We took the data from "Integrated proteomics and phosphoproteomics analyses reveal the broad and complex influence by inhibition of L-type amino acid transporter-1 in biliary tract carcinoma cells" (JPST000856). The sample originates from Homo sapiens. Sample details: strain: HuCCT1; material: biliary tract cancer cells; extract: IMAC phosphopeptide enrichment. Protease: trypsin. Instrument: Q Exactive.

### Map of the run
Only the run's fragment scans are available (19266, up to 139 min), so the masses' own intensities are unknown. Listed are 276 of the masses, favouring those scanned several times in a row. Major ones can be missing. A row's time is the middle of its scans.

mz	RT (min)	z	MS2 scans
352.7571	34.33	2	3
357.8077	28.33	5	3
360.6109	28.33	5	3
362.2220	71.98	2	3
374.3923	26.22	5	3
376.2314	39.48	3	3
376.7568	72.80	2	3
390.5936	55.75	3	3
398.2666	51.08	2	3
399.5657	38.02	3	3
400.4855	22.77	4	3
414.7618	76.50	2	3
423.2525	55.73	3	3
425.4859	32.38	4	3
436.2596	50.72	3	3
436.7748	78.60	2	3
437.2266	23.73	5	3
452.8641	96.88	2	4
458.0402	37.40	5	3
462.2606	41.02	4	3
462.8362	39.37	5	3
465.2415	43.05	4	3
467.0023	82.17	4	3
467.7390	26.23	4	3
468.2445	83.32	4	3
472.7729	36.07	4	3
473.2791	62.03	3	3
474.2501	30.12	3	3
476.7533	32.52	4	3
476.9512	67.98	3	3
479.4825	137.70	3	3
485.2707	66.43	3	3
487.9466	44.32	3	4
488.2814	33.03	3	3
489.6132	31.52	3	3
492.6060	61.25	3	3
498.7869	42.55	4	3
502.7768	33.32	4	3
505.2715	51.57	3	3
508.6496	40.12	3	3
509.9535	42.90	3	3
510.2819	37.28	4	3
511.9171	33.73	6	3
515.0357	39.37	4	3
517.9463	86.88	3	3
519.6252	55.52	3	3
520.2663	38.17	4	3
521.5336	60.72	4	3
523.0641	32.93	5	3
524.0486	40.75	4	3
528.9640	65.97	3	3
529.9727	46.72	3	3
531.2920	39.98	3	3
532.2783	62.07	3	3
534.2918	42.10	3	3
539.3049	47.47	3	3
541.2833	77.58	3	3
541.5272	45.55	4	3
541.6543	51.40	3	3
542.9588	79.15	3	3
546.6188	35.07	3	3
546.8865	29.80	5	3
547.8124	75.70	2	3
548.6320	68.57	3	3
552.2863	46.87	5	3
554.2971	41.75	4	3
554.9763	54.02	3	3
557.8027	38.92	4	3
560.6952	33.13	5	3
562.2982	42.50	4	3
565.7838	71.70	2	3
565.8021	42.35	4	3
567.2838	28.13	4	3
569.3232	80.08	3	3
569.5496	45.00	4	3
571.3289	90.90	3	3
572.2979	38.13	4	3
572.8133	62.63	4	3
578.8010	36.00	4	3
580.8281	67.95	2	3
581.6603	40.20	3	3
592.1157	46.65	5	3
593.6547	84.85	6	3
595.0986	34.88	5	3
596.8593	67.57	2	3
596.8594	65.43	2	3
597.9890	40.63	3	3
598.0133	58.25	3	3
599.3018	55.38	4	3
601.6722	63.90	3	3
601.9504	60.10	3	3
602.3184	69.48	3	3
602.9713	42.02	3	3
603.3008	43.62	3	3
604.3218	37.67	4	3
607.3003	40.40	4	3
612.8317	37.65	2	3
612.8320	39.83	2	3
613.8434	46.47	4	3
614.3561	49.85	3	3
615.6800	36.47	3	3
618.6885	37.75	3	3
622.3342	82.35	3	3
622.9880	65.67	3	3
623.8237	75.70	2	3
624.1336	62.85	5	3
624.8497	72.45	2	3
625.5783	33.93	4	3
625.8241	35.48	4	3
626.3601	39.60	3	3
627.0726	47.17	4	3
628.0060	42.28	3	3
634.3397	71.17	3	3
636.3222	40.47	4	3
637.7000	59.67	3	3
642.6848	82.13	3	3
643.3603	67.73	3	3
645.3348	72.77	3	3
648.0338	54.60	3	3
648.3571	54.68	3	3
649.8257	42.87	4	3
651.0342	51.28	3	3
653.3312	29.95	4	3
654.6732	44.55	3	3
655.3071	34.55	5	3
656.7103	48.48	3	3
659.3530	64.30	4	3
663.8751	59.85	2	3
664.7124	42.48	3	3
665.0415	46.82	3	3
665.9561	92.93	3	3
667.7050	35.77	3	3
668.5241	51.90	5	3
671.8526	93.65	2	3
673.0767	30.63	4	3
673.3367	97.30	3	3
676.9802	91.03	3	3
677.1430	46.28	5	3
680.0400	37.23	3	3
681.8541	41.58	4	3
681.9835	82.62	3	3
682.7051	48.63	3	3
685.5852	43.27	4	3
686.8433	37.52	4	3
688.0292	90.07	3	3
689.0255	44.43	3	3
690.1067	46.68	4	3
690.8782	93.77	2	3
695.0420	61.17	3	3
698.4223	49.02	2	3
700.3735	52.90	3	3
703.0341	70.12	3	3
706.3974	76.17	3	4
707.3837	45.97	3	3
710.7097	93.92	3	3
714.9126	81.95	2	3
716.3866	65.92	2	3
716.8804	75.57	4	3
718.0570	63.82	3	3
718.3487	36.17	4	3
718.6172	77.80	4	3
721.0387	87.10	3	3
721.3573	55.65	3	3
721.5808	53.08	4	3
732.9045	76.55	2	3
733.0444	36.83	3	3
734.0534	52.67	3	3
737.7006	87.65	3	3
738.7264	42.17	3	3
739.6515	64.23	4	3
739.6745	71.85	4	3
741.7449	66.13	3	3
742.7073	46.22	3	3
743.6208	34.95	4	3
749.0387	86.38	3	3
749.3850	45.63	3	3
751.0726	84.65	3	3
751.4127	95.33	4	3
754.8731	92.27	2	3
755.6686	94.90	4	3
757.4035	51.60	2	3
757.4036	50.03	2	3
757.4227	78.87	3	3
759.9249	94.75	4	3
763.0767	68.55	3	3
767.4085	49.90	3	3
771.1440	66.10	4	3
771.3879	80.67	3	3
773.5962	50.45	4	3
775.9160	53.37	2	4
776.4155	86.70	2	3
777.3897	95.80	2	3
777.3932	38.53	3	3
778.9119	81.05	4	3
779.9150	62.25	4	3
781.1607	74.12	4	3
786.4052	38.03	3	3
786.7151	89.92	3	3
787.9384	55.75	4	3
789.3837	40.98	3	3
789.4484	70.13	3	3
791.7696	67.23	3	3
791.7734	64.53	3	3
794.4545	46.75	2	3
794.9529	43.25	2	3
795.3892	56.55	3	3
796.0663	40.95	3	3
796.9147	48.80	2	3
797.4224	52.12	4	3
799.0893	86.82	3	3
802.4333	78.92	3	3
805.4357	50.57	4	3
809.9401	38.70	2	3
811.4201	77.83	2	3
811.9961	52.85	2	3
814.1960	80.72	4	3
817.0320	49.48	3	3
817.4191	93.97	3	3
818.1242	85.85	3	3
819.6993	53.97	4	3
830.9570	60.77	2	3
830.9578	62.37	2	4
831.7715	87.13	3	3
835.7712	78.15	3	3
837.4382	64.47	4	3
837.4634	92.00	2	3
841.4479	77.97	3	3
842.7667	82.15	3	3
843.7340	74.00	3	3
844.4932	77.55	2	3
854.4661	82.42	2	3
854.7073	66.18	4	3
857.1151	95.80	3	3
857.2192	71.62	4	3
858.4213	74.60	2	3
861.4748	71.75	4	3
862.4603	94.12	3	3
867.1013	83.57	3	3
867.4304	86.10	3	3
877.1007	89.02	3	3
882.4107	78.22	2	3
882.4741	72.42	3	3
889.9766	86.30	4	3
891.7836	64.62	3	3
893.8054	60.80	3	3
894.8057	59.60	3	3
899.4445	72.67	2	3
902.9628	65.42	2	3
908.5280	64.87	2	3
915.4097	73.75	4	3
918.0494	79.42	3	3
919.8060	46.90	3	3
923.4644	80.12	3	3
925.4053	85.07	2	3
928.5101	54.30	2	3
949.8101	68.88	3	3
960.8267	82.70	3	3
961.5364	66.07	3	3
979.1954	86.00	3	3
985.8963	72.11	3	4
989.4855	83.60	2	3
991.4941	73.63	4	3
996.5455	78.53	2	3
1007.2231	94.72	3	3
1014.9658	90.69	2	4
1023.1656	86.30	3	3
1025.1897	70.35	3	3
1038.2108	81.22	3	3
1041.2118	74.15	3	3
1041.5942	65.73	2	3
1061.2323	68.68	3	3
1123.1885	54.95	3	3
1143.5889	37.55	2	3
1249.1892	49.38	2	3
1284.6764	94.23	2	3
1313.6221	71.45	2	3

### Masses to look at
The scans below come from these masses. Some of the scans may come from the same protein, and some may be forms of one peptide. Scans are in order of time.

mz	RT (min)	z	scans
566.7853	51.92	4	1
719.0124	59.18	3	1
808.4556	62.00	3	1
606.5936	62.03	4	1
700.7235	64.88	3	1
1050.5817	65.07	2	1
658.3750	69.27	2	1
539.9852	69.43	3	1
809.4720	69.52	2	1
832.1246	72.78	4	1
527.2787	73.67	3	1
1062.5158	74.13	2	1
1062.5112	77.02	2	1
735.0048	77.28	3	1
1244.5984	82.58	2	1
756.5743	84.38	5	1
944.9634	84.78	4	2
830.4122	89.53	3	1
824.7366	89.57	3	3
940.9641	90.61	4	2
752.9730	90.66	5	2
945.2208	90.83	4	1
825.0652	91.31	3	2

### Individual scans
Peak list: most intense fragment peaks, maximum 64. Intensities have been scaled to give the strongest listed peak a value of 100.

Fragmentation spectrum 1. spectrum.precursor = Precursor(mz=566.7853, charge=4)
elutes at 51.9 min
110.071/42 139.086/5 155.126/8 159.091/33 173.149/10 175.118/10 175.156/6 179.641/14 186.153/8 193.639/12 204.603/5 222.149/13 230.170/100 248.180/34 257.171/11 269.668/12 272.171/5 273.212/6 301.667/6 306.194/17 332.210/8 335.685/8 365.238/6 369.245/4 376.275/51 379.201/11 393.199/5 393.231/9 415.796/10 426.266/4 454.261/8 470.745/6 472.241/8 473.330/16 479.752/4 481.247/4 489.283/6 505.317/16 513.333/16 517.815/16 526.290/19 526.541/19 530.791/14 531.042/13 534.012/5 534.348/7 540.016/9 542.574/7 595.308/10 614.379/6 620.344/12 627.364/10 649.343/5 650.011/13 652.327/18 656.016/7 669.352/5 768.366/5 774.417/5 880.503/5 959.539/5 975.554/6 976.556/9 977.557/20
Proposed sequence: (+229.16)-RM(+15.99)S(+79.97)C(+57.02)SWPGK(+229.16)DEK(+229.16)
Assignment confidence: 85%
Other contenders: (+229.16)-RM(+15.99)SC(+57.02)S(+79.97)WPGK(+229.16)DEK(+229.16) [15%]
Protein: Tripartite motif-containing protein 59 (TRIM59, Q8IWR1)
Fragment assignments, assuming the first:
intact tag: 230.170
y1: 376.275
immonium W: 159.091
y2: 505.317
y5++: 517.815
y3: 620.344
b1++: 193.639
b3-H3PO4++: 301.667

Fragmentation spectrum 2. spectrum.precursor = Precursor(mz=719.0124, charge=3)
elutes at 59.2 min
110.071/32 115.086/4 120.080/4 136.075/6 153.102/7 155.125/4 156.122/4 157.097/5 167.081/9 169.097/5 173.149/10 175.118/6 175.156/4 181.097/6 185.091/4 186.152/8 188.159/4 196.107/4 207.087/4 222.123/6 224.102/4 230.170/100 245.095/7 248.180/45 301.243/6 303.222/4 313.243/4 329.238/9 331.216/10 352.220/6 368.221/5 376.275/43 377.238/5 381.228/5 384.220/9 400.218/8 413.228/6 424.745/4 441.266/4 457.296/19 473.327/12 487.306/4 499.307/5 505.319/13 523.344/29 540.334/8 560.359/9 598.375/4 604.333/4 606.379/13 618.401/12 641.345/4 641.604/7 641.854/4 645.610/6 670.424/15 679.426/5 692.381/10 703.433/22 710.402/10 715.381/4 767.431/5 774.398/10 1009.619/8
Proposed sequence: (+229.16)-VQM(+15.99)TS(+79.97)PSSTGSPM(+15.99)FK(+229.16)
Assignment confidence: 45%
Other contenders: (+229.16)-VQM(+15.99)TSPSSTGS(+79.97)PM(+15.99)FK(+229.16) [25%]; (+229.16)-VQM(+15.99)T(+79.97)SPSSTGSPM(+15.99)FK(+229.16) [15%]; (+229.16)-VQM(+15.99)TSPSS(+79.97)TGSPM(+15.99)FK(+229.16) [5%]
Protein: Nuclear pore complex protein Nup153 (NUP153, P49790)
Fragment assignments, assuming the first:
intact tag: 230.170
y1: 376.275
y2: 523.344
y4-CH4SO: 703.433
b2: 457.296
y3-CH4SO: 606.379
b5-H3PO4: 774.398
b1: 329.238
y4++: 384.220
b3-CH4SO: 540.334
a1: 301.243
y4-CH4SO++: 352.220
y4: 767.431
immonium F: 120.080
b3: 604.333

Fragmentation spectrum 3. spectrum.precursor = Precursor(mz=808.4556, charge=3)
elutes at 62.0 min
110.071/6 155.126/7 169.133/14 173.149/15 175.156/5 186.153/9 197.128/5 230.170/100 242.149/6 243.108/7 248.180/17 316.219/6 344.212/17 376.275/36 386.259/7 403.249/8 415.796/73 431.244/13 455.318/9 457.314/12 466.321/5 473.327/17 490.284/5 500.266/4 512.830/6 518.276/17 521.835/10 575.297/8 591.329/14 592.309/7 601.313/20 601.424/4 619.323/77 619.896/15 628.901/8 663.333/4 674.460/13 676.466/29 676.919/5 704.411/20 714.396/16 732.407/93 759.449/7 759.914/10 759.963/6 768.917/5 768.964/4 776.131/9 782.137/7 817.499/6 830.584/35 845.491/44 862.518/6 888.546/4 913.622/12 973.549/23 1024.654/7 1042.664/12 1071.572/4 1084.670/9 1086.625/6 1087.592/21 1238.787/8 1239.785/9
Proposed sequence: (+229.16)-NSSTIIQNPVET(+79.97)PK(+229.16)K(+229.16)
Assignment confidence: 99%
Other contenders: nothing close
Protein: Coilin (COIL, P38432)
Fragment assignments:
intact tag: 230.170
b5: 732.407
b4: 619.323
y3++: 415.796
b6: 845.491
y1: 376.275
y3: 830.584
b7: 973.549
b8: 1087.592
b4-H2O: 601.313
a5: 704.411
b3: 518.276
b1: 344.212
b5-H2O: 714.396
y7-H3PO4++: 619.896
a4: 591.329
internal-PV-CO: 169.133
b2: 431.244
y4-H3PO4++: 457.314
y4-H3PO4: 913.622
y5-H3PO4: 1042.664
y5-H3PO4++: 521.835
y7-H3PO4 isotope: 1239.785
internal-PK(+229.16): 455.318
a2: 403.249
y7-H3PO4: 1238.787
internal-QN: 243.108
a1: 316.219
a6: 817.499
internal-IQ: 242.149
y8-H3PO4++: 676.919
internal-PV: 197.128
a3: 490.284
b3-H2O: 500.266

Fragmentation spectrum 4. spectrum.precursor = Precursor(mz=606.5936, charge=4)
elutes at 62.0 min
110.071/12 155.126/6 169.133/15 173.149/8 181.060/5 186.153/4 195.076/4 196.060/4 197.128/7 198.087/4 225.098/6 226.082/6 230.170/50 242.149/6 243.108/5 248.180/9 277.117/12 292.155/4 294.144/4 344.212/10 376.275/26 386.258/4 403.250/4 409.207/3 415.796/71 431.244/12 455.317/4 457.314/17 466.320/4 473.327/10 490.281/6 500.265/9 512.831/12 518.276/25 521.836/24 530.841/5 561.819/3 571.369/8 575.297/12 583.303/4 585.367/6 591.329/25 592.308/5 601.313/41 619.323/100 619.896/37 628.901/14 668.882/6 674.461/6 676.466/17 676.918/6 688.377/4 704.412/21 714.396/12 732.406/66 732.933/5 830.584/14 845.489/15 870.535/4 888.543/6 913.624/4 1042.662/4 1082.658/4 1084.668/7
The same neutral mass as scan 3, in a different charge state and at about the same time. Recurring here: scan 3's b2, b3, b4, b5, b6, y1, y3 and y3++.
Proposed sequence: (+229.16)-NSSTIIQNPVET(+79.97)PK(+229.16)K(+229.16)
Assignment confidence: 99%
Other contenders: nothing close
Protein: Coilin (COIL, P38432)
Fragment assignments:
b4: 619.323
y3++: 415.796
b5: 732.406
intact tag: 230.170
b4-H2O: 601.313
y7-H3PO4++: 619.896
y1: 376.275
b3: 518.276
a4: 591.329
y5-H3PO4++: 521.836
a5: 704.412
y4-H3PO4++: 457.314
internal-PV-CO: 169.133
b6: 845.489
y3: 830.584
b2: 431.244
b5-H2O: 714.396
b1: 344.212
b3-H2O: 500.265
y6-H3PO4++: 571.369
internal-PV: 197.128
y8-H3PO4++: 676.918
internal-IQ: 242.149
a3: 490.281
y7++: 668.882
internal-QN: 243.108
internal-PK(+229.16): 455.317
y4-H3PO4: 913.624
y5-H3PO4: 1042.662
a2: 403.250
y5-H2O++: 561.819

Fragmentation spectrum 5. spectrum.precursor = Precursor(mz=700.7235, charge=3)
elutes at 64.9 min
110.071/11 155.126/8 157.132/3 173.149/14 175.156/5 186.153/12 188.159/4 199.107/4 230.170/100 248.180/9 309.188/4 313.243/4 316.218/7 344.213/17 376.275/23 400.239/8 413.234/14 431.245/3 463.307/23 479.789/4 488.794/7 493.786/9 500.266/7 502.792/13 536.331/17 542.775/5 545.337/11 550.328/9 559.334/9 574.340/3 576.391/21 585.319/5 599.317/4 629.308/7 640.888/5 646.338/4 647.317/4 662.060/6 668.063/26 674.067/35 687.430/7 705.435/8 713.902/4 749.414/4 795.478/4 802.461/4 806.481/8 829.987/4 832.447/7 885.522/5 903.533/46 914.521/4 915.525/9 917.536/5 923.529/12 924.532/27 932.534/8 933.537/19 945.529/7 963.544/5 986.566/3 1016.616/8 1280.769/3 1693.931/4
Proposed sequence: (+229.16)-NSS(+79.97)EK(+229.16)LPTELSK(+229.16)
Assignment confidence: 50%
Other contenders: (+229.16)-NS(+79.97)SEK(+229.16)LPTELSK(+229.16) [45%]
Protein: Coilin (COIL, P38432)
Fragment assignments, assuming the first:
intact tag: 230.170
y6: 903.533
precursor-H3PO4+++: 668.063
y1: 376.275
y2: 463.307
y3: 576.391
b1: 344.213
b2-H2O: 413.234
b6-H3PO4++: 550.328
b5-H3PO4++: 493.786
y5: 806.481
y4: 705.435
y7: 1016.616
b3-H3PO4: 500.266
a1: 316.218
b4-H3PO4: 629.308
b5++: 542.775
y6-H2O: 885.522
b9-H3PO4++: 713.902
b6++: 599.317
y11-H3PO4++: 829.987
b2: 431.245
b5-H3PO4: 986.566

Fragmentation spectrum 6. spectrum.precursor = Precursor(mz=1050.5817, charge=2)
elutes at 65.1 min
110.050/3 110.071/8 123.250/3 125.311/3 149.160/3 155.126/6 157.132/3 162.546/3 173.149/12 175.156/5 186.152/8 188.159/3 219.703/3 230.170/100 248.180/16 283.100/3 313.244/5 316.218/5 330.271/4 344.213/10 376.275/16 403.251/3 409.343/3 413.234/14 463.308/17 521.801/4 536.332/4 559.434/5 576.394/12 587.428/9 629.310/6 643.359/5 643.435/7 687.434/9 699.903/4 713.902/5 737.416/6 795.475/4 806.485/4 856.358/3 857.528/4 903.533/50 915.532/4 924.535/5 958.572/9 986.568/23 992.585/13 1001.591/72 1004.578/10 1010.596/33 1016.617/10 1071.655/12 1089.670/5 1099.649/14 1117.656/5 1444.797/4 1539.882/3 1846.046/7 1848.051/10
Proposed sequence: (+229.16)-NS(+79.97)SEK(+229.16)LPTELSK(+229.16)
Assignment confidence: 95%
Other contenders: nothing close
Protein: Coilin (COIL, P38432)
Fragment assignments:
intact tag: 230.170
precursor-H3PO4++: 1001.591
y6: 903.533
b5-H3PO4: 986.568
y2: 463.308
y1: 376.275
b2-H3PO4: 413.234
b6-H3PO4: 1099.649
y3: 576.394
y7: 1016.617
b1: 344.213
y8++: 687.434
b4-H3PO4: 629.310
a1: 316.218
b9-H3PO4++: 713.902
y5: 806.485
y10++: 795.475
b10-H3PO4: 1539.882

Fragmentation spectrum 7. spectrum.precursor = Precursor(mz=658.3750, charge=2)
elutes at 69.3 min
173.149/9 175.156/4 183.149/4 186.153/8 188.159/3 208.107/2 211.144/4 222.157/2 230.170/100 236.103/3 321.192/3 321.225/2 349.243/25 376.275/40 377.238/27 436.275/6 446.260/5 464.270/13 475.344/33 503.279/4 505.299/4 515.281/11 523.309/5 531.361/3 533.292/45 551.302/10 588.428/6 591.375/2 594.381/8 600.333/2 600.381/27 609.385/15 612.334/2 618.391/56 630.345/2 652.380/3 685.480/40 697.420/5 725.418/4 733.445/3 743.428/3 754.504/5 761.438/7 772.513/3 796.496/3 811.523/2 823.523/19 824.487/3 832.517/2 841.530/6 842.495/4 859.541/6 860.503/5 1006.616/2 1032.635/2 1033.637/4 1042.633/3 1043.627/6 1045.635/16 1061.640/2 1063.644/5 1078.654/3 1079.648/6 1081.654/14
Proposed sequence: (+229.16)-FSS(+79.97)PIVK(+229.16)
Assignment confidence: 95%
Other contenders: nothing close
Protein: Nuclear pore complex protein Nup153 (NUP153, P49790)
Fragment assignments:
intact tag: 230.170
b3-H3PO4: 533.292
y1: 376.275
y4: 685.480
y2: 475.344
b1: 377.238
a1: 349.243
precursor-H3PO4++: 609.385
b2: 464.270
y6-H3PO4: 841.530
a2: 436.275
y3: 588.428
y5-H3PO4: 754.504
b2-H2O: 446.260
internal-PI: 211.144
internal-PI-CO: 183.149
b6-H3PO4: 842.495
b5-H3PO4: 743.428
b4-H3PO4: 630.345

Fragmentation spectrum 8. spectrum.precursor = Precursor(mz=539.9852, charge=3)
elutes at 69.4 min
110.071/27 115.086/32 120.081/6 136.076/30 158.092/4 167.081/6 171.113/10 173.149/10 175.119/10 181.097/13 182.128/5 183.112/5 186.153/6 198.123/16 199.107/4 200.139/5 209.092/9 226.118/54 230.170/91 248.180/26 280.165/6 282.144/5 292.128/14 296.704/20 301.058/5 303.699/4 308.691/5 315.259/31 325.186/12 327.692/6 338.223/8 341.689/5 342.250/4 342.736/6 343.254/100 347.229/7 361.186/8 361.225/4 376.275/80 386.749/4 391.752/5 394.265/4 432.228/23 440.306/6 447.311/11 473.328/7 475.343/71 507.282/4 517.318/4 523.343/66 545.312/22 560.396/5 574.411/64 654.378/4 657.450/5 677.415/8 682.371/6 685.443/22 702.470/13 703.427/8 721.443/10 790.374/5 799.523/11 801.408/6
Proposed sequence: (+229.16)-LPT(+79.97)PTPQVVK(+229.16)
Assignment confidence: 95%
Other contenders: nothing close
Protein: Isoform 4 of Microtubule-associated protein 4 (MAP4, P27816-4)
Fragment assignments:
b1: 343.254
intact tag: 230.170
y1: 376.275
y2: 475.343
b3-H3PO4: 523.343
y3: 574.411
internal-PQ: 226.118
a1: 315.259
y4-NH3: 685.443
internal-PQ-CO: 198.123
y4: 702.470
internal-PT-H2O: 181.097
internal-PQV: 325.186
y5: 799.523
internal-PT-CO: 171.113
b5-H3PO4: 721.443
b2: 440.306
b5-H2O: 801.408
y5-NH3++: 391.752
internal-PT: 199.107

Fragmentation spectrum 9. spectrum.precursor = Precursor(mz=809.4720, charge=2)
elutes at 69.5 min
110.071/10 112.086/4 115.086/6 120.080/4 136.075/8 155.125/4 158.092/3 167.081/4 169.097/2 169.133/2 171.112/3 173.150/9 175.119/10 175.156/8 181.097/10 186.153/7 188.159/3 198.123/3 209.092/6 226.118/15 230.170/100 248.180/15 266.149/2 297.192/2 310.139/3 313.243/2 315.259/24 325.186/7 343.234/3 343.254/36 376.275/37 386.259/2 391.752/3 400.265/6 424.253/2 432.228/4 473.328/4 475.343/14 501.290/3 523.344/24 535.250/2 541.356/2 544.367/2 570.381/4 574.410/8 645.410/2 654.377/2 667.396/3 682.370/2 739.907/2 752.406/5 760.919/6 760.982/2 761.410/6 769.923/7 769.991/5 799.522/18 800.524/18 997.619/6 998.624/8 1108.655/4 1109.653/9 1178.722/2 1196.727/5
The same neutral mass as scan 8, at another charge and at about the same time. The peaks in common include that scan's b1, y1, y2, y3 and y5.
Proposed sequence: (+229.16)-LPT(+79.97)PTPQVVK(+229.16)
Assignment confidence: 90%
Other contenders: (+229.16)-LPTPT(+79.97)PQVVK(+229.16) [10%]
Protein: Isoform 4 of Microtubule-associated protein 4 (MAP4, P27816-4)
Fragment assignments, assuming the first:
intact tag: 230.170
y1: 376.275
b1: 343.254
a1: 315.259
b3-H3PO4: 523.344
y5 isotope: 800.524
y5: 799.522
y2: 475.343
y3: 574.410
internal-PQV: 325.186
y7: 997.619
y5++: 400.265
y5-NH3++: 391.752
internal-PQVV: 424.253

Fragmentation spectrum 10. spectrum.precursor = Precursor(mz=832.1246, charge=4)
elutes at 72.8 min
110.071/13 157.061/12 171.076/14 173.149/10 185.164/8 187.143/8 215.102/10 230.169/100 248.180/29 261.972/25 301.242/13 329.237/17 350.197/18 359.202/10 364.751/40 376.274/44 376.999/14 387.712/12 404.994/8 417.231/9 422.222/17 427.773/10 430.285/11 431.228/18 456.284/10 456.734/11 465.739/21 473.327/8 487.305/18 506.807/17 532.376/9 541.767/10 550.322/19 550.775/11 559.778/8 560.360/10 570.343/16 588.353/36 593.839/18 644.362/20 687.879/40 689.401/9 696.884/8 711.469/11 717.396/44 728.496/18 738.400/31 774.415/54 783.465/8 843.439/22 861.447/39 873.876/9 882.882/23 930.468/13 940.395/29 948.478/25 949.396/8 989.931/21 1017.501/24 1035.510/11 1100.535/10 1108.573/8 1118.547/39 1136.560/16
Proposed sequence: unassigned

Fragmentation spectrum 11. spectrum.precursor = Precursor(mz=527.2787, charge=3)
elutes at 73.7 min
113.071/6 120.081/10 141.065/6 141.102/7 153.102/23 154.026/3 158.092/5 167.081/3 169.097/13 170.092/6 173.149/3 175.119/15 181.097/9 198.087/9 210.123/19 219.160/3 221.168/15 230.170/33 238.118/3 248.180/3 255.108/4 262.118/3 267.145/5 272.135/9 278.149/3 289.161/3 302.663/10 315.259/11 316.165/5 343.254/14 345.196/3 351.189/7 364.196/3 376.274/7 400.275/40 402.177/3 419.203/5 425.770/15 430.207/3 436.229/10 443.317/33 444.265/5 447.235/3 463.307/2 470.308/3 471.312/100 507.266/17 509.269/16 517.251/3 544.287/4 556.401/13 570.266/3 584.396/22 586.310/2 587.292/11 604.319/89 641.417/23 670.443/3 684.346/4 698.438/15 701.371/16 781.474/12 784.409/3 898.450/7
Proposed sequence: (+229.16)-IGAIGGT(+79.97)PPAFNR
Assignment confidence: 99%
Other contenders: nothing close
Protein: Non-POU domain-containing octamer-binding protein (NONO, Q15233)
Fragment assignments:
b3: 471.312
y5: 604.319
b2: 400.275
a3: 443.317
intact tag: 230.170
b5: 641.417
b4: 584.396
y4: 507.266
y6: 701.371
y1: 175.119
b6: 698.438
b1: 343.254
internal-PA: 169.097
a4: 556.401
b7-H3PO4: 781.474
a1: 315.259
y5-NH3: 587.292
y3: 436.229
immonium F: 120.081
y5++: 302.663
y2-NH3: 272.135
internal-PA-CO: 141.102
y6++: 351.189
y9-H3PO4: 898.450
y3-NH3: 419.203
internal-PAF: 316.165
y1-NH3: 158.092
y6-NH3: 684.346
a6: 670.443
internal-PAFN: 430.207
y2: 289.161
y7-H3PO4: 784.409
internal-FN: 262.118

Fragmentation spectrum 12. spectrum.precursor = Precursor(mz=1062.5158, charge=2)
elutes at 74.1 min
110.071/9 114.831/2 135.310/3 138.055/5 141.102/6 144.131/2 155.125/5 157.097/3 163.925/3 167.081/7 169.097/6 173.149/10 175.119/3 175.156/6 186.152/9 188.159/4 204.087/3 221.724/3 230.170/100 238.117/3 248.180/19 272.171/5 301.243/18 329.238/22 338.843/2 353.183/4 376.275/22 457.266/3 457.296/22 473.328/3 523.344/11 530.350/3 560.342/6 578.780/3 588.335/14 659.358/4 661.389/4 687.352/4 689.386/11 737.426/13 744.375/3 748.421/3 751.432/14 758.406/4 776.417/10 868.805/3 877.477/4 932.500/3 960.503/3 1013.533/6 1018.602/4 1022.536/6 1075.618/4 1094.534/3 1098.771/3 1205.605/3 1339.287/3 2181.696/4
Proposed sequence: (+229.16)-VQMTSPSSTGS(+79.97)PMFK(+229.16) at M+1
Assignment confidence: 98%
Other contenders: nothing close
Protein: Nuclear pore complex protein Nup153 (NUP153, P49790)
Fragment assignments:
intact tag: 230.170
b2: 457.296
b1: 329.238
y1: 376.275
a1: 301.243
b3: 588.335
y4: 751.432
b4: 689.386
y2: 523.344
b5: 776.417
a3: 560.342
b5-H2O: 758.406
a4: 661.389
y6-H3PO4: 877.477
b10: 1205.605
a7: 932.500
b7: 960.503
a5: 748.421

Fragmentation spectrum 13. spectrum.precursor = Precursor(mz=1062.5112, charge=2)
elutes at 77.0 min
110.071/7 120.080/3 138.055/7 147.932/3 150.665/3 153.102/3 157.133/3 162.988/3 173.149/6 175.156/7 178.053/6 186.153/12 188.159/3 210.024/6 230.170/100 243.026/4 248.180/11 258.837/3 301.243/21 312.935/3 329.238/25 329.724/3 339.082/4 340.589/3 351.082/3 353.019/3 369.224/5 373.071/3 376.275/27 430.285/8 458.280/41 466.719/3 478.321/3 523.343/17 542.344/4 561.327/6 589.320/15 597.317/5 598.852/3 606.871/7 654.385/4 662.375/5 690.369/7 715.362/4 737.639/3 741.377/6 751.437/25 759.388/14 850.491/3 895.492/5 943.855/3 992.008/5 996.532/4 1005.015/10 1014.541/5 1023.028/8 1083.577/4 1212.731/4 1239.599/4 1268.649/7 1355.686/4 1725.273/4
Proposed sequence: (+229.16)-VQ(+0.98)MT(+79.97)SPSSTGSPMFK(+229.16)
Assignment confidence: 90%
Other contenders: nothing close
Protein: Nuclear pore complex protein Nup153 (NUP153, P49790)
Fragment assignments:
intact tag: 230.170
b2: 458.280
y1: 376.275
y4: 751.437
b1: 329.238
a1: 301.243
y2: 523.343
b3: 589.320
b5-H3PO4: 759.388
a2: 430.285
a3: 561.327
y6: 895.492
y7: 996.532
y8: 1083.577
y3: 654.385
immonium F: 120.080

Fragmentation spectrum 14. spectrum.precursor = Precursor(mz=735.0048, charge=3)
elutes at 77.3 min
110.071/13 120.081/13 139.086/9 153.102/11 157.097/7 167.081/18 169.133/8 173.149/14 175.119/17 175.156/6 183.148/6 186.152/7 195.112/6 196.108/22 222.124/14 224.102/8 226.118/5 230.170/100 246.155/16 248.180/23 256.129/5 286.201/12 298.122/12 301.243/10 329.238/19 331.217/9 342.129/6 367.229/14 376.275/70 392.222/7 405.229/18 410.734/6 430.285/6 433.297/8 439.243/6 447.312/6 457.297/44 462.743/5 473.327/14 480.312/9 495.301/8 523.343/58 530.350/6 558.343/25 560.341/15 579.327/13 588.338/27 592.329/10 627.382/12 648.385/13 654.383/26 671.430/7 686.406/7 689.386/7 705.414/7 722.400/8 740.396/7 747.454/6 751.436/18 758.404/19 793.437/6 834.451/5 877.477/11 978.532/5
Against scan 13, this peptide measures about 78.98 Da heavier. Shared peaks include that scan's b1, y1, y2, y3 and y4.
Proposed sequence: (+229.16)-VQMTS(+79.97)PSSTGS(+79.97)PMFK(+229.16)
Assignment confidence: 85%
Other contenders: (+229.16)-VQMTSPSS(+79.97)TGS(+79.97)PMFK(+229.16) [5%]
Protein: Nuclear pore complex protein Nup153 (NUP153, P49790)
Fragment assignments, assuming the first:
intact tag: 230.170
y1: 376.275
y2: 523.343
b2: 457.297
b3: 588.338
y3: 654.383
b5-H3PO4: 758.404
b1: 329.238
y4: 751.436
a3: 560.341
immonium F: 120.081
y6-H3PO4: 877.477
a1: 301.243
b4: 689.386
y5-H3PO4++: 410.734
y6-H3PO4++: 439.243
y7-H3PO4: 978.532

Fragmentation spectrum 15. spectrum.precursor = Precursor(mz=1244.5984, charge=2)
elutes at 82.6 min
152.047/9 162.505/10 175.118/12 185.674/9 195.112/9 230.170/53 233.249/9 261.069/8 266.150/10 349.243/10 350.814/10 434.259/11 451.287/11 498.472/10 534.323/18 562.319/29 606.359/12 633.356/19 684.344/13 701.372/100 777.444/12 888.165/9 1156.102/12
Proposed sequence: (+229.16)-FGQAATM(+15.99)EGIGAIGGT(+79.97)PPAFNR
Assignment confidence: 50%
Other contenders: (+229.16)-FGQAAT(+79.97)M(+15.99)EGIGAIGGTPPAFNR [10%]
Protein: Non-POU domain-containing octamer-binding protein (NONO, Q15233), if the peptide is right
Fragment assignments, assuming the first:
y6: 701.372
intact tag: 230.170
b3: 562.319
b4: 633.356
a3: 534.323
y6-NH3: 684.344
y1: 175.118
b2: 434.259
a1: 349.243
internal-PPA: 266.150
internal-PP: 195.112

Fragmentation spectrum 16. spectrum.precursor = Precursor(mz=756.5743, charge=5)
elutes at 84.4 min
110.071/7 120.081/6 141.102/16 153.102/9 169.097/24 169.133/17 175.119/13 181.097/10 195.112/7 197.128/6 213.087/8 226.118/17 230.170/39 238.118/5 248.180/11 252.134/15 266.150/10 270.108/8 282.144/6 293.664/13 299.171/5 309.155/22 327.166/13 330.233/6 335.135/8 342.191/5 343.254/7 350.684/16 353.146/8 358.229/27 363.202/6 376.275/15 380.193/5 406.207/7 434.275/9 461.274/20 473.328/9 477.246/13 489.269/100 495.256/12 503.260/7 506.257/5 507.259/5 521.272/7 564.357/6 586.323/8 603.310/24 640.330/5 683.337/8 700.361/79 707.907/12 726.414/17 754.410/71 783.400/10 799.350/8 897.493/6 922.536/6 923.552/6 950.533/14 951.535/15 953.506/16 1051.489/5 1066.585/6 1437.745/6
Proposed sequence: (+229.16)-GAMPPAPVPAGTPAPPGPATM(+15.99)MPDGTLGLT(+79.97)PPTTER at M+2
Assignment confidence: 90%
Other contenders: nothing close
Protein: Non-POU domain-containing octamer-binding protein (NONO, Q15233)
Fragment assignments:
b3: 489.269
y6: 700.361
b6: 754.410
intact tag: 230.170
b2: 358.229
internal-PA: 169.097
y5: 603.310
a3: 461.274
internal-PV-CO: 169.133
internal-PAG: 226.118
a6: 726.414
y9-H3PO4: 953.506
y6++: 350.684
internal-PA-CO: 141.102
internal-PPG: 252.134
b8 isotope: 951.535
b8: 950.533
internal-PAGT: 327.166
y1: 175.119
internal-PAGTPA: 495.256
y7-H3PO4: 783.400
internal-PPA: 266.150
internal-PDG: 270.108
b4: 586.323
internal-PD: 213.087
y6-NH3: 683.337
internal-PP: 195.112
internal-PPGPAT: 521.272
a2: 330.233
y10-H3PO4: 1066.585
internal-PV: 197.128
internal-PPAP: 363.202
a8: 922.536
y4 isotope: 507.259
y9: 1051.489
y4: 506.257

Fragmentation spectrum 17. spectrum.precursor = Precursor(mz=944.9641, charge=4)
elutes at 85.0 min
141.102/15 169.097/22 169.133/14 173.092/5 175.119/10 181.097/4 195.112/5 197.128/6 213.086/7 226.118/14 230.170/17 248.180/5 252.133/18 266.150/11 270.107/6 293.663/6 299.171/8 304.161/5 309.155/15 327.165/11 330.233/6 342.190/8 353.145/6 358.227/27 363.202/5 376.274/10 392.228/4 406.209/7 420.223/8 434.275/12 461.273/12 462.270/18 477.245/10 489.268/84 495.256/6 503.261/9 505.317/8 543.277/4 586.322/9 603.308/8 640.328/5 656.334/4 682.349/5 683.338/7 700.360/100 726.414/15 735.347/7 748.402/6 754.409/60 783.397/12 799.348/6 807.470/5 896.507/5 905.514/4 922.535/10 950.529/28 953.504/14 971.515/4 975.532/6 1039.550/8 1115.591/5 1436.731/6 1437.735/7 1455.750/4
Proposed sequence: (+229.16)-GAMPPAPVPAGTPAPPGPATM(+15.99)MPDGTLGLT(+79.97)PPTTER
Assignment confidence: 65%
Other contenders: (+229.16)-GAMPPAPVPAGT(+79.97)PAPPGPATMM(+15.99)PDGTLGLTPPTTER [15%]; (+229.16)-GAMPPAPVPAGT(+79.97)PAPPGPATM(+15.99)MPDGTLGLTPPTTER [10%]
Protein: Non-POU domain-containing octamer-binding protein (NONO, Q15233)
Fragment assignments, assuming the first:
y6: 700.360
b3: 489.268
b6: 754.409
b8: 950.529
b2: 358.227
internal-PA: 169.097
internal-PPG: 252.133
internal-PPAPV: 462.270
intact tag: 230.170
a6: 726.414
internal-PA-CO: 141.102
internal-PV-CO: 169.133
internal-PAG: 226.118
y9-H3PO4: 953.504
a3: 461.273
y7-H3PO4: 783.397
internal-PPA: 266.150
internal-PAGT: 327.165
y1: 175.119
a8: 922.535
b4: 586.322
internal-PAPPG: 420.223
y5: 603.308
y14-H3PO4 isotope: 1437.735
y6-NH3: 683.338
internal-PD: 213.086
a2: 330.233
internal-PDG: 270.107
y14-H3PO4: 1436.731
internal-PV: 197.128
internal-PAGTPA: 495.256
internal-PP: 195.112
y2: 304.161
y6-H2O: 682.349
internal-PPAP: 363.202
internal-AT: 173.092

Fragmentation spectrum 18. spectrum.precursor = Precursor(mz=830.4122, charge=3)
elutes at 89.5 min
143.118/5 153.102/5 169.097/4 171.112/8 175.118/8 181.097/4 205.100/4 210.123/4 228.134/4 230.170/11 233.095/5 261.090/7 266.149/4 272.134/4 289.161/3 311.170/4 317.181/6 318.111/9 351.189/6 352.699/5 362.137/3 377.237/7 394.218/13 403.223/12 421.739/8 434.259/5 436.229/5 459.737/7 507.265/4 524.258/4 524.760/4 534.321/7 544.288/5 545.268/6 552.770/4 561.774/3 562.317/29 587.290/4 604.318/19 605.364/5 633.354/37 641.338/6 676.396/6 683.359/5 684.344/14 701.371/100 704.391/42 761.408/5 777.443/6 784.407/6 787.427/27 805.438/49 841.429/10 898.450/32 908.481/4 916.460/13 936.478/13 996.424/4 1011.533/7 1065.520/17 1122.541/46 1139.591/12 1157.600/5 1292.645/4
Proposed sequence: (+229.16)-FGQAATM(+15.99)EGIGAIGGT(+79.97)PPAFNR at M+1
Assignment confidence: 99%
Other contenders: nothing close
Protein: Non-POU domain-containing octamer-binding protein (NONO, Q15233)
Fragment assignments:
y6: 701.371
b6: 805.438
b5: 704.391
b4: 633.354
y9-H3PO4: 898.450
b3: 562.317
b6-H2O: 787.427
y5: 604.318
y6-NH3: 684.344
y12-H3PO4: 1139.591
intact tag: 230.170
y8-H3PO4: 841.429
internal-GI: 171.112
y1: 175.118
y10-H3PO4: 1011.533
a3: 534.321
b1: 377.237
a5: 676.396
a6: 777.443
y6++: 351.189
y7-H3PO4: 784.407
internal-GI-CO: 143.118
b2: 434.259
y3: 436.229
internal-PPA: 266.149
y4: 507.265
y2-NH3: 272.134
y9: 996.424
internal-GIG: 228.134
y5-NH3: 587.290
internal-PA: 169.097
y2: 289.161

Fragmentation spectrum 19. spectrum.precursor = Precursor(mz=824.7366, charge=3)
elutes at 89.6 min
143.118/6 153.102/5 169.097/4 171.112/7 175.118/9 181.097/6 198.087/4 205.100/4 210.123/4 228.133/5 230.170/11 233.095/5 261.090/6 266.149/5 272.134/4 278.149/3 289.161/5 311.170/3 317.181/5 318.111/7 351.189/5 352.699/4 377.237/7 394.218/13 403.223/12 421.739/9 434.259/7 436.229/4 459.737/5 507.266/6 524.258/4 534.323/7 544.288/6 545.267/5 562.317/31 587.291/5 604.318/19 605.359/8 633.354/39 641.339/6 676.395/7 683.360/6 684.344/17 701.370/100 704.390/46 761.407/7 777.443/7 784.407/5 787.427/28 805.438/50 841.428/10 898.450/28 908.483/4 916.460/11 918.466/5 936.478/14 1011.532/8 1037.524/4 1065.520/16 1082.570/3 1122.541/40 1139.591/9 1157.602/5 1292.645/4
Against scan 11, this peptide measures about 892.37 Da heavier. Recurring here: scan 11's y1, y2, y3, y4, y5, y6 and y6++. Shifted by that mass: scan 11's b2 to 1292.645 (b11 here).
Proposed sequence: (+229.16)-FGQAATMEGIGAIGGT(+79.97)PPAFNR
Assignment confidence: 99%
Other contenders: nothing close
Protein: Non-POU domain-containing octamer-binding protein (NONO, Q15233)
Fragment assignments:
y6: 701.370
b6: 805.438
b5: 704.390
b9: 1122.541
b4: 633.354
b3: 562.317
y9-H3PO4: 898.450
b6-H2O: 787.427
y5: 604.318
y6-NH3: 684.344
b8: 1065.520
b7: 936.478
intact tag: 230.170
y8-H3PO4: 841.428
y12-H3PO4: 1139.591
y1: 175.118
a4: 605.359
y10-H3PO4: 1011.532
a5: 676.395
a3: 534.323
a6: 777.443
b1: 377.237
internal-MEG: 318.111
internal-GI: 171.112
b2: 434.259
internal-ME: 261.090
internal-GI-CO: 143.118
y4: 507.266
internal-TM: 233.095
y2: 289.161
y6++: 351.189
y5-NH3: 587.291
internal-PPA: 266.149
b7-H2O: 918.466
y7-H3PO4: 784.407
internal-GIG: 228.133
y2-NH3: 272.134
internal-PA: 169.097
internal-TM-CO: 205.100
y3: 436.229
b11: 1292.645
a8: 1037.524
a7: 908.483
y11-H3PO4: 1082.570

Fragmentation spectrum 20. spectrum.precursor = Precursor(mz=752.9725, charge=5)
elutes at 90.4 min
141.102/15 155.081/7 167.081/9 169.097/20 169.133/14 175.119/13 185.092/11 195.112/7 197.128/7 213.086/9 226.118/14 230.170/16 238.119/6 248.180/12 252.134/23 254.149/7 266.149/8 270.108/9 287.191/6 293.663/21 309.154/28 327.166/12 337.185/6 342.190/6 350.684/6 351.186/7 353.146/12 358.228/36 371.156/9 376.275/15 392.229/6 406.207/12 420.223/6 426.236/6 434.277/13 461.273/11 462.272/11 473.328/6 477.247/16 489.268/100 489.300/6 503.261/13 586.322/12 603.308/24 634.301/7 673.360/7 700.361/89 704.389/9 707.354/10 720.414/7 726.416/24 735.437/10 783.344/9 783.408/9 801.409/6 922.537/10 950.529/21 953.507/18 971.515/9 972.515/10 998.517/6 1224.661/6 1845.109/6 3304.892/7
Proposed sequence: (+229.16)-GAMPPAPVPAGTPAPPGPATMMPDGT(+79.97)LGLTPPTTER
Assignment confidence: 45%
Other contenders: (+229.16)-GAMPPAPVPAGT(+79.97)PAPPGPATMMPDGTLGLTPPTTER [25%]; (+229.16)-GAMPPAPVPAGTPAPPGPATMMPDGTLGLT(+79.97)PPTTER [15%]
Protein: Non-POU domain-containing octamer-binding protein (NONO, Q15233)
Fragment assignments, assuming the first:
b3: 489.268
y6: 700.361
b2: 358.228
y5: 603.308
internal-PPG: 252.134
b8: 950.529
internal-PA: 169.097
y9-H2O: 953.507
intact tag: 230.170
internal-PA-CO: 141.102
internal-PAG: 226.118
internal-PV-CO: 169.133
y1: 175.119
internal-PAGT: 327.166
b4: 586.322
internal-PD-CO: 185.092
internal-PPAPV: 462.272
a3: 461.273
y9 isotope: 972.515
a8: 922.537
y9: 971.515
internal-PDG: 270.108
internal-PD: 213.086
internal-PPA: 266.149
internal-PP: 195.112
internal-PV: 197.128
internal-PG: 155.081
y6++: 350.684
y12-H3PO4: 1224.661
b1: 287.191
internal-PAPPG: 420.223
y7: 801.409

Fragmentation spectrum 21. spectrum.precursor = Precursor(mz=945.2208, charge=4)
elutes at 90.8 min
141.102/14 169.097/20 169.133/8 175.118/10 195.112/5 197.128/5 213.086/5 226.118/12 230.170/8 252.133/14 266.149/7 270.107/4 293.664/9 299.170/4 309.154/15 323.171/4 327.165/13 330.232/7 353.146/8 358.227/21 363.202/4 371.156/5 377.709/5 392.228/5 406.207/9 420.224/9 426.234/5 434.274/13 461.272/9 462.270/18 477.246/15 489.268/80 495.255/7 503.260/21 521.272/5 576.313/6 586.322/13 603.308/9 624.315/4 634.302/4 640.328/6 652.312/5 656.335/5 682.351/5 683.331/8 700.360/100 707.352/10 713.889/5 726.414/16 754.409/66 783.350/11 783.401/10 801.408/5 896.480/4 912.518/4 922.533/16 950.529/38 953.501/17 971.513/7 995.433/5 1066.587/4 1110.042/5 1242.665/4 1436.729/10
Proposed sequence: (+229.16)-GAMPPAPVPAGT(+79.97)PAPPGPATMM(+15.99)PDGTLGLTPPTTER at M+1
Assignment confidence: 55%
Other contenders: (+229.16)-GAMPPAPVPAGTPAPPGPATMM(+15.99)PDGTLGLT(+79.97)PPTTER at M+1 [30%]
Protein: Non-POU domain-containing octamer-binding protein (NONO, Q15233)
Fragment assignments, assuming the first:
y6: 700.360
b3: 489.268
b6: 754.409
b8: 950.529
b2: 358.227
internal-PA: 169.097
internal-PPAPV: 462.270
y9-H2O: 953.501
a8: 922.533
a6: 726.414
internal-PPG: 252.133
internal-PA-CO: 141.102
internal-GPAT: 327.165
b4: 586.322
internal-PAG: 226.118
y14-H2O: 1436.729
y1: 175.118
y7-H2O: 783.401
y5: 603.308
internal-PAPPG: 420.224
a3: 461.272
internal-PV-CO: 169.133
intact tag: 230.170
y6-NH3: 683.331
a2: 330.232
internal-PPA: 266.149
y9: 971.513
internal-PD: 213.086
internal-PPGPAT: 521.272
internal-PDGT: 371.156
y7: 801.408
internal-PP: 195.112
internal-PV: 197.128
y6-H2O: 682.351
internal-PDG: 270.107
internal-APPG: 323.171
y8-H2O: 896.480
internal-PPAP: 363.202
y10-H2O: 1066.587
y12: 1242.665

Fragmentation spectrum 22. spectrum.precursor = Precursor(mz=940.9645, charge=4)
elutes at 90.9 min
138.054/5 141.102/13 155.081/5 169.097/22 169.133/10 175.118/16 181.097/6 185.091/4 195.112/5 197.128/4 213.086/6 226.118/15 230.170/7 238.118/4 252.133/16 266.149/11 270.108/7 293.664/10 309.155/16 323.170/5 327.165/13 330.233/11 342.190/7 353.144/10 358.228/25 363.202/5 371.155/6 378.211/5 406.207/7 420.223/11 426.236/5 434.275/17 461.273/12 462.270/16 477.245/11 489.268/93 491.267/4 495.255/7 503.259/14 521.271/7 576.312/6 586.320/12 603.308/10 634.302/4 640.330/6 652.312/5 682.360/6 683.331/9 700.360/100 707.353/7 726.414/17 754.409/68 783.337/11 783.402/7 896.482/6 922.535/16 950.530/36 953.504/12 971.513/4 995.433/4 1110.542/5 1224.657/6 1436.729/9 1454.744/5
Proposed sequence: (+229.16)-GAMPPAPVPAGTPAPPGPATMMPDGTLGLT(+79.97)PPTTER
Assignment confidence: 85%
Other contenders: nothing close
Protein: Non-POU domain-containing octamer-binding protein (NONO, Q15233)
Fragment assignments:
y6: 700.360
b3: 489.268
b6: 754.409
b8: 950.530
b2: 358.228
internal-PA: 169.097
a6: 726.414
a8: 922.535
internal-PPAPV: 462.270
y1: 175.118
internal-PPG: 252.133
internal-PAG: 226.118
internal-PA-CO: 141.102
internal-PAGT: 327.165
b4: 586.320
y9-H3PO4: 953.504
a3: 461.273
internal-PAPPG: 420.223
a2: 330.233
internal-PPA: 266.149
y5: 603.308
internal-PV-CO: 169.133
y6-NH3: 683.331
y14-H3PO4: 1436.729
internal-PPGPAT: 521.271
y7-H3PO4: 783.402
internal-PDG: 270.108
intact tag: 230.170
internal-PAGTPA: 495.255
y12-H3PO4: 1224.657
y8-H3PO4: 896.482
internal-PD: 213.086
internal-PDGT: 371.155
internal-PG: 155.081
internal-PP: 195.112
internal-PPAP: 363.202
internal-APPG: 323.170
internal-PD-CO: 185.091
internal-PV: 197.128

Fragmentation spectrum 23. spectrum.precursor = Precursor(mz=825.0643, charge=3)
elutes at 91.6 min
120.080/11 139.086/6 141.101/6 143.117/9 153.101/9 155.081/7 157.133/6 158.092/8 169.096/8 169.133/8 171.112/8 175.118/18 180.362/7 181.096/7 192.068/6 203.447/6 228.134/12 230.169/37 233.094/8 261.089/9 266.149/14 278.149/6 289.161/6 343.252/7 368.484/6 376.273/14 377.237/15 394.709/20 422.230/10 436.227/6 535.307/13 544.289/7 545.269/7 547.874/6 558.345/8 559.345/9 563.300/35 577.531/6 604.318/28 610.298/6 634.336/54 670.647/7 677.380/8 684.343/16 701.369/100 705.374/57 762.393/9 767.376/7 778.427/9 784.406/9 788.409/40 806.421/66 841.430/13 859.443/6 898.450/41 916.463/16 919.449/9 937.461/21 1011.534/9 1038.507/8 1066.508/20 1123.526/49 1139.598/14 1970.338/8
Compared with scan 19, the neutral mass is about 0.98 Da heavier. The peaks in common include scan 19's b1, y1, y2, y3, y5 and y6. Shifted by that mass: that scan's b3 to 563.300, b4 to 634.336, b5 to 705.374.
Proposed sequence: (+229.16)-FGQ(+0.98)AAT(+79.97)MEGIGAIGGTPPAFNR
Assignment confidence: 90%
Other contenders: nothing close
Protein: Non-POU domain-containing octamer-binding protein (NONO, Q15233)
Fragment assignments:
y6: 701.369
b5: 705.374
b4: 634.336
y9-H2O: 898.450
b6-H3PO4: 788.409
intact tag: 230.169
b3: 563.300
y5: 604.318
y1: 175.118
y6-NH3: 684.343
y9: 916.463
b1: 377.237
y12-H2O: 1139.598
internal-PPA: 266.149
a3: 535.307
y8-H2O: 841.430
internal-GIG: 228.134
immonium F: 120.080
b7-H3PO4: 919.449
y7-H2O: 784.406
internal-ME: 261.089
internal-GI-CO: 143.117
y10-H2O: 1011.534
a5: 677.380
internal-ME-CO: 233.094
internal-GI: 171.112
y1-NH3: 158.092
internal-PA: 169.096
y2: 289.161
y3: 436.227
y8: 859.443
internal-PA-CO: 141.101

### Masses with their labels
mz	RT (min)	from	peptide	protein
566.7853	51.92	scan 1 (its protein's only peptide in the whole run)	(+229.16)-RM(+15.99)S(+79.97)C(+57.02)SWPGK(+229.16)DEK(+229.16) (site uncertain)	TRIM59 (rests on one peptide)
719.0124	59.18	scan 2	(+229.16)-VQM(+15.99)TS(+79.97)PSSTGSPM(+15.99)FK(+229.16) (site uncertain)	NUP153
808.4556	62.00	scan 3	(+229.16)-NSSTIIQNPVET(+79.97)PK(+229.16)K(+229.16)	COIL
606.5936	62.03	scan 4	(+229.16)-NSSTIIQNPVET(+79.97)PK(+229.16)K(+229.16)	COIL
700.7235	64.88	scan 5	(+229.16)-NSS(+79.97)EK(+229.16)LPTELSK(+229.16) (site uncertain)	COIL
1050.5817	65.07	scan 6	(+229.16)-NS(+79.97)SEK(+229.16)LPTELSK(+229.16)	COIL
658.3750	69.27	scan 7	(+229.16)-FSS(+79.97)PIVK(+229.16)	NUP153
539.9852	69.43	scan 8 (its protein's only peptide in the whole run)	(+229.16)-LPT(+79.97)PTPQVVK(+229.16)	MAP4 (rests on one peptide)
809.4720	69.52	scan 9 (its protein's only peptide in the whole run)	(+229.16)-LPT(+79.97)PTPQVVK(+229.16) (site uncertain)	MAP4 (rests on one peptide)
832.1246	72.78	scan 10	unknown	-
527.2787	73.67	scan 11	(+229.16)-IGAIGGT(+79.97)PPAFNR	NONO
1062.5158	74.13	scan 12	(+229.16)-VQMTSPSSTGS(+79.97)PMFK(+229.16) at M+1	NUP153
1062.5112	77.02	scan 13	(+229.16)-VQ(+0.98)MT(+79.97)SPSSTGSPMFK(+229.16)	NUP153
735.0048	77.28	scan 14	(+229.16)-VQMTS(+79.97)PSSTGS(+79.97)PMFK(+229.16) (site uncertain)	NUP153
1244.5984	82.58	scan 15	(+229.16)-FGQAATM(+15.99)EGIGAIGGT(+79.97)PPAFNR (uncertain)	NONO, if the peptide is right
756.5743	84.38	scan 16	(+229.16)-GAMPPAPVPAGTPAPPGPATM(+15.99)MPDGTLGLT(+79.97)PPTTER at M+2	NONO
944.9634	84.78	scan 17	(+229.16)-GAMPPAPVPAGTPAPPGPATM(+15.99)MPDGTLGLT(+79.97)PPTTER (site uncertain)	NONO
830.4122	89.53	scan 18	(+229.16)-FGQAATM(+15.99)EGIGAIGGT(+79.97)PPAFNR at M+1	NONO
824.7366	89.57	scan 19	(+229.16)-FGQAATMEGIGAIGGT(+79.97)PPAFNR	NONO
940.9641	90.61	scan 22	(+229.16)-GAMPPAPVPAGTPAPPGPATMMPDGTLGLT(+79.97)PPTTER	NONO
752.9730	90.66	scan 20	(+229.16)-GAMPPAPVPAGTPAPPGPATMMPDGT(+79.97)LGLTPPTTER (site uncertain)	NONO
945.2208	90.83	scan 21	(+229.16)-GAMPPAPVPAGT(+79.97)PAPPGPATMM(+15.99)PDGTLGLTPPTTER at M+1 (site uncertain)	NONO
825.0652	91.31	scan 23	(+229.16)-FGQ(+0.98)AAT(+79.97)MEGIGAIGGTPPAFNR	NONO

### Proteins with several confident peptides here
- Scans 2, 7, 12, 13 and 14: 2 peptides of Nuclear pore complex protein Nup153 (NUP153, P49790). These scans cover residues 512-533 of its 1475 residues.
- Scans 3, 4, 5 and 6: 2 peptides of Coilin (COIL, P38432). These scans cover residues 270-281 and 445-459 of its 576 residues.
- Scans 11, 16, 17, 18, 19, 20, 21, 22 and 23: 3 peptides of Non-POU domain-containing octamer-binding protein (NONO, Q15233). These scans cover residues 399-456 of its 471 residues. Scan 15 may belong here too.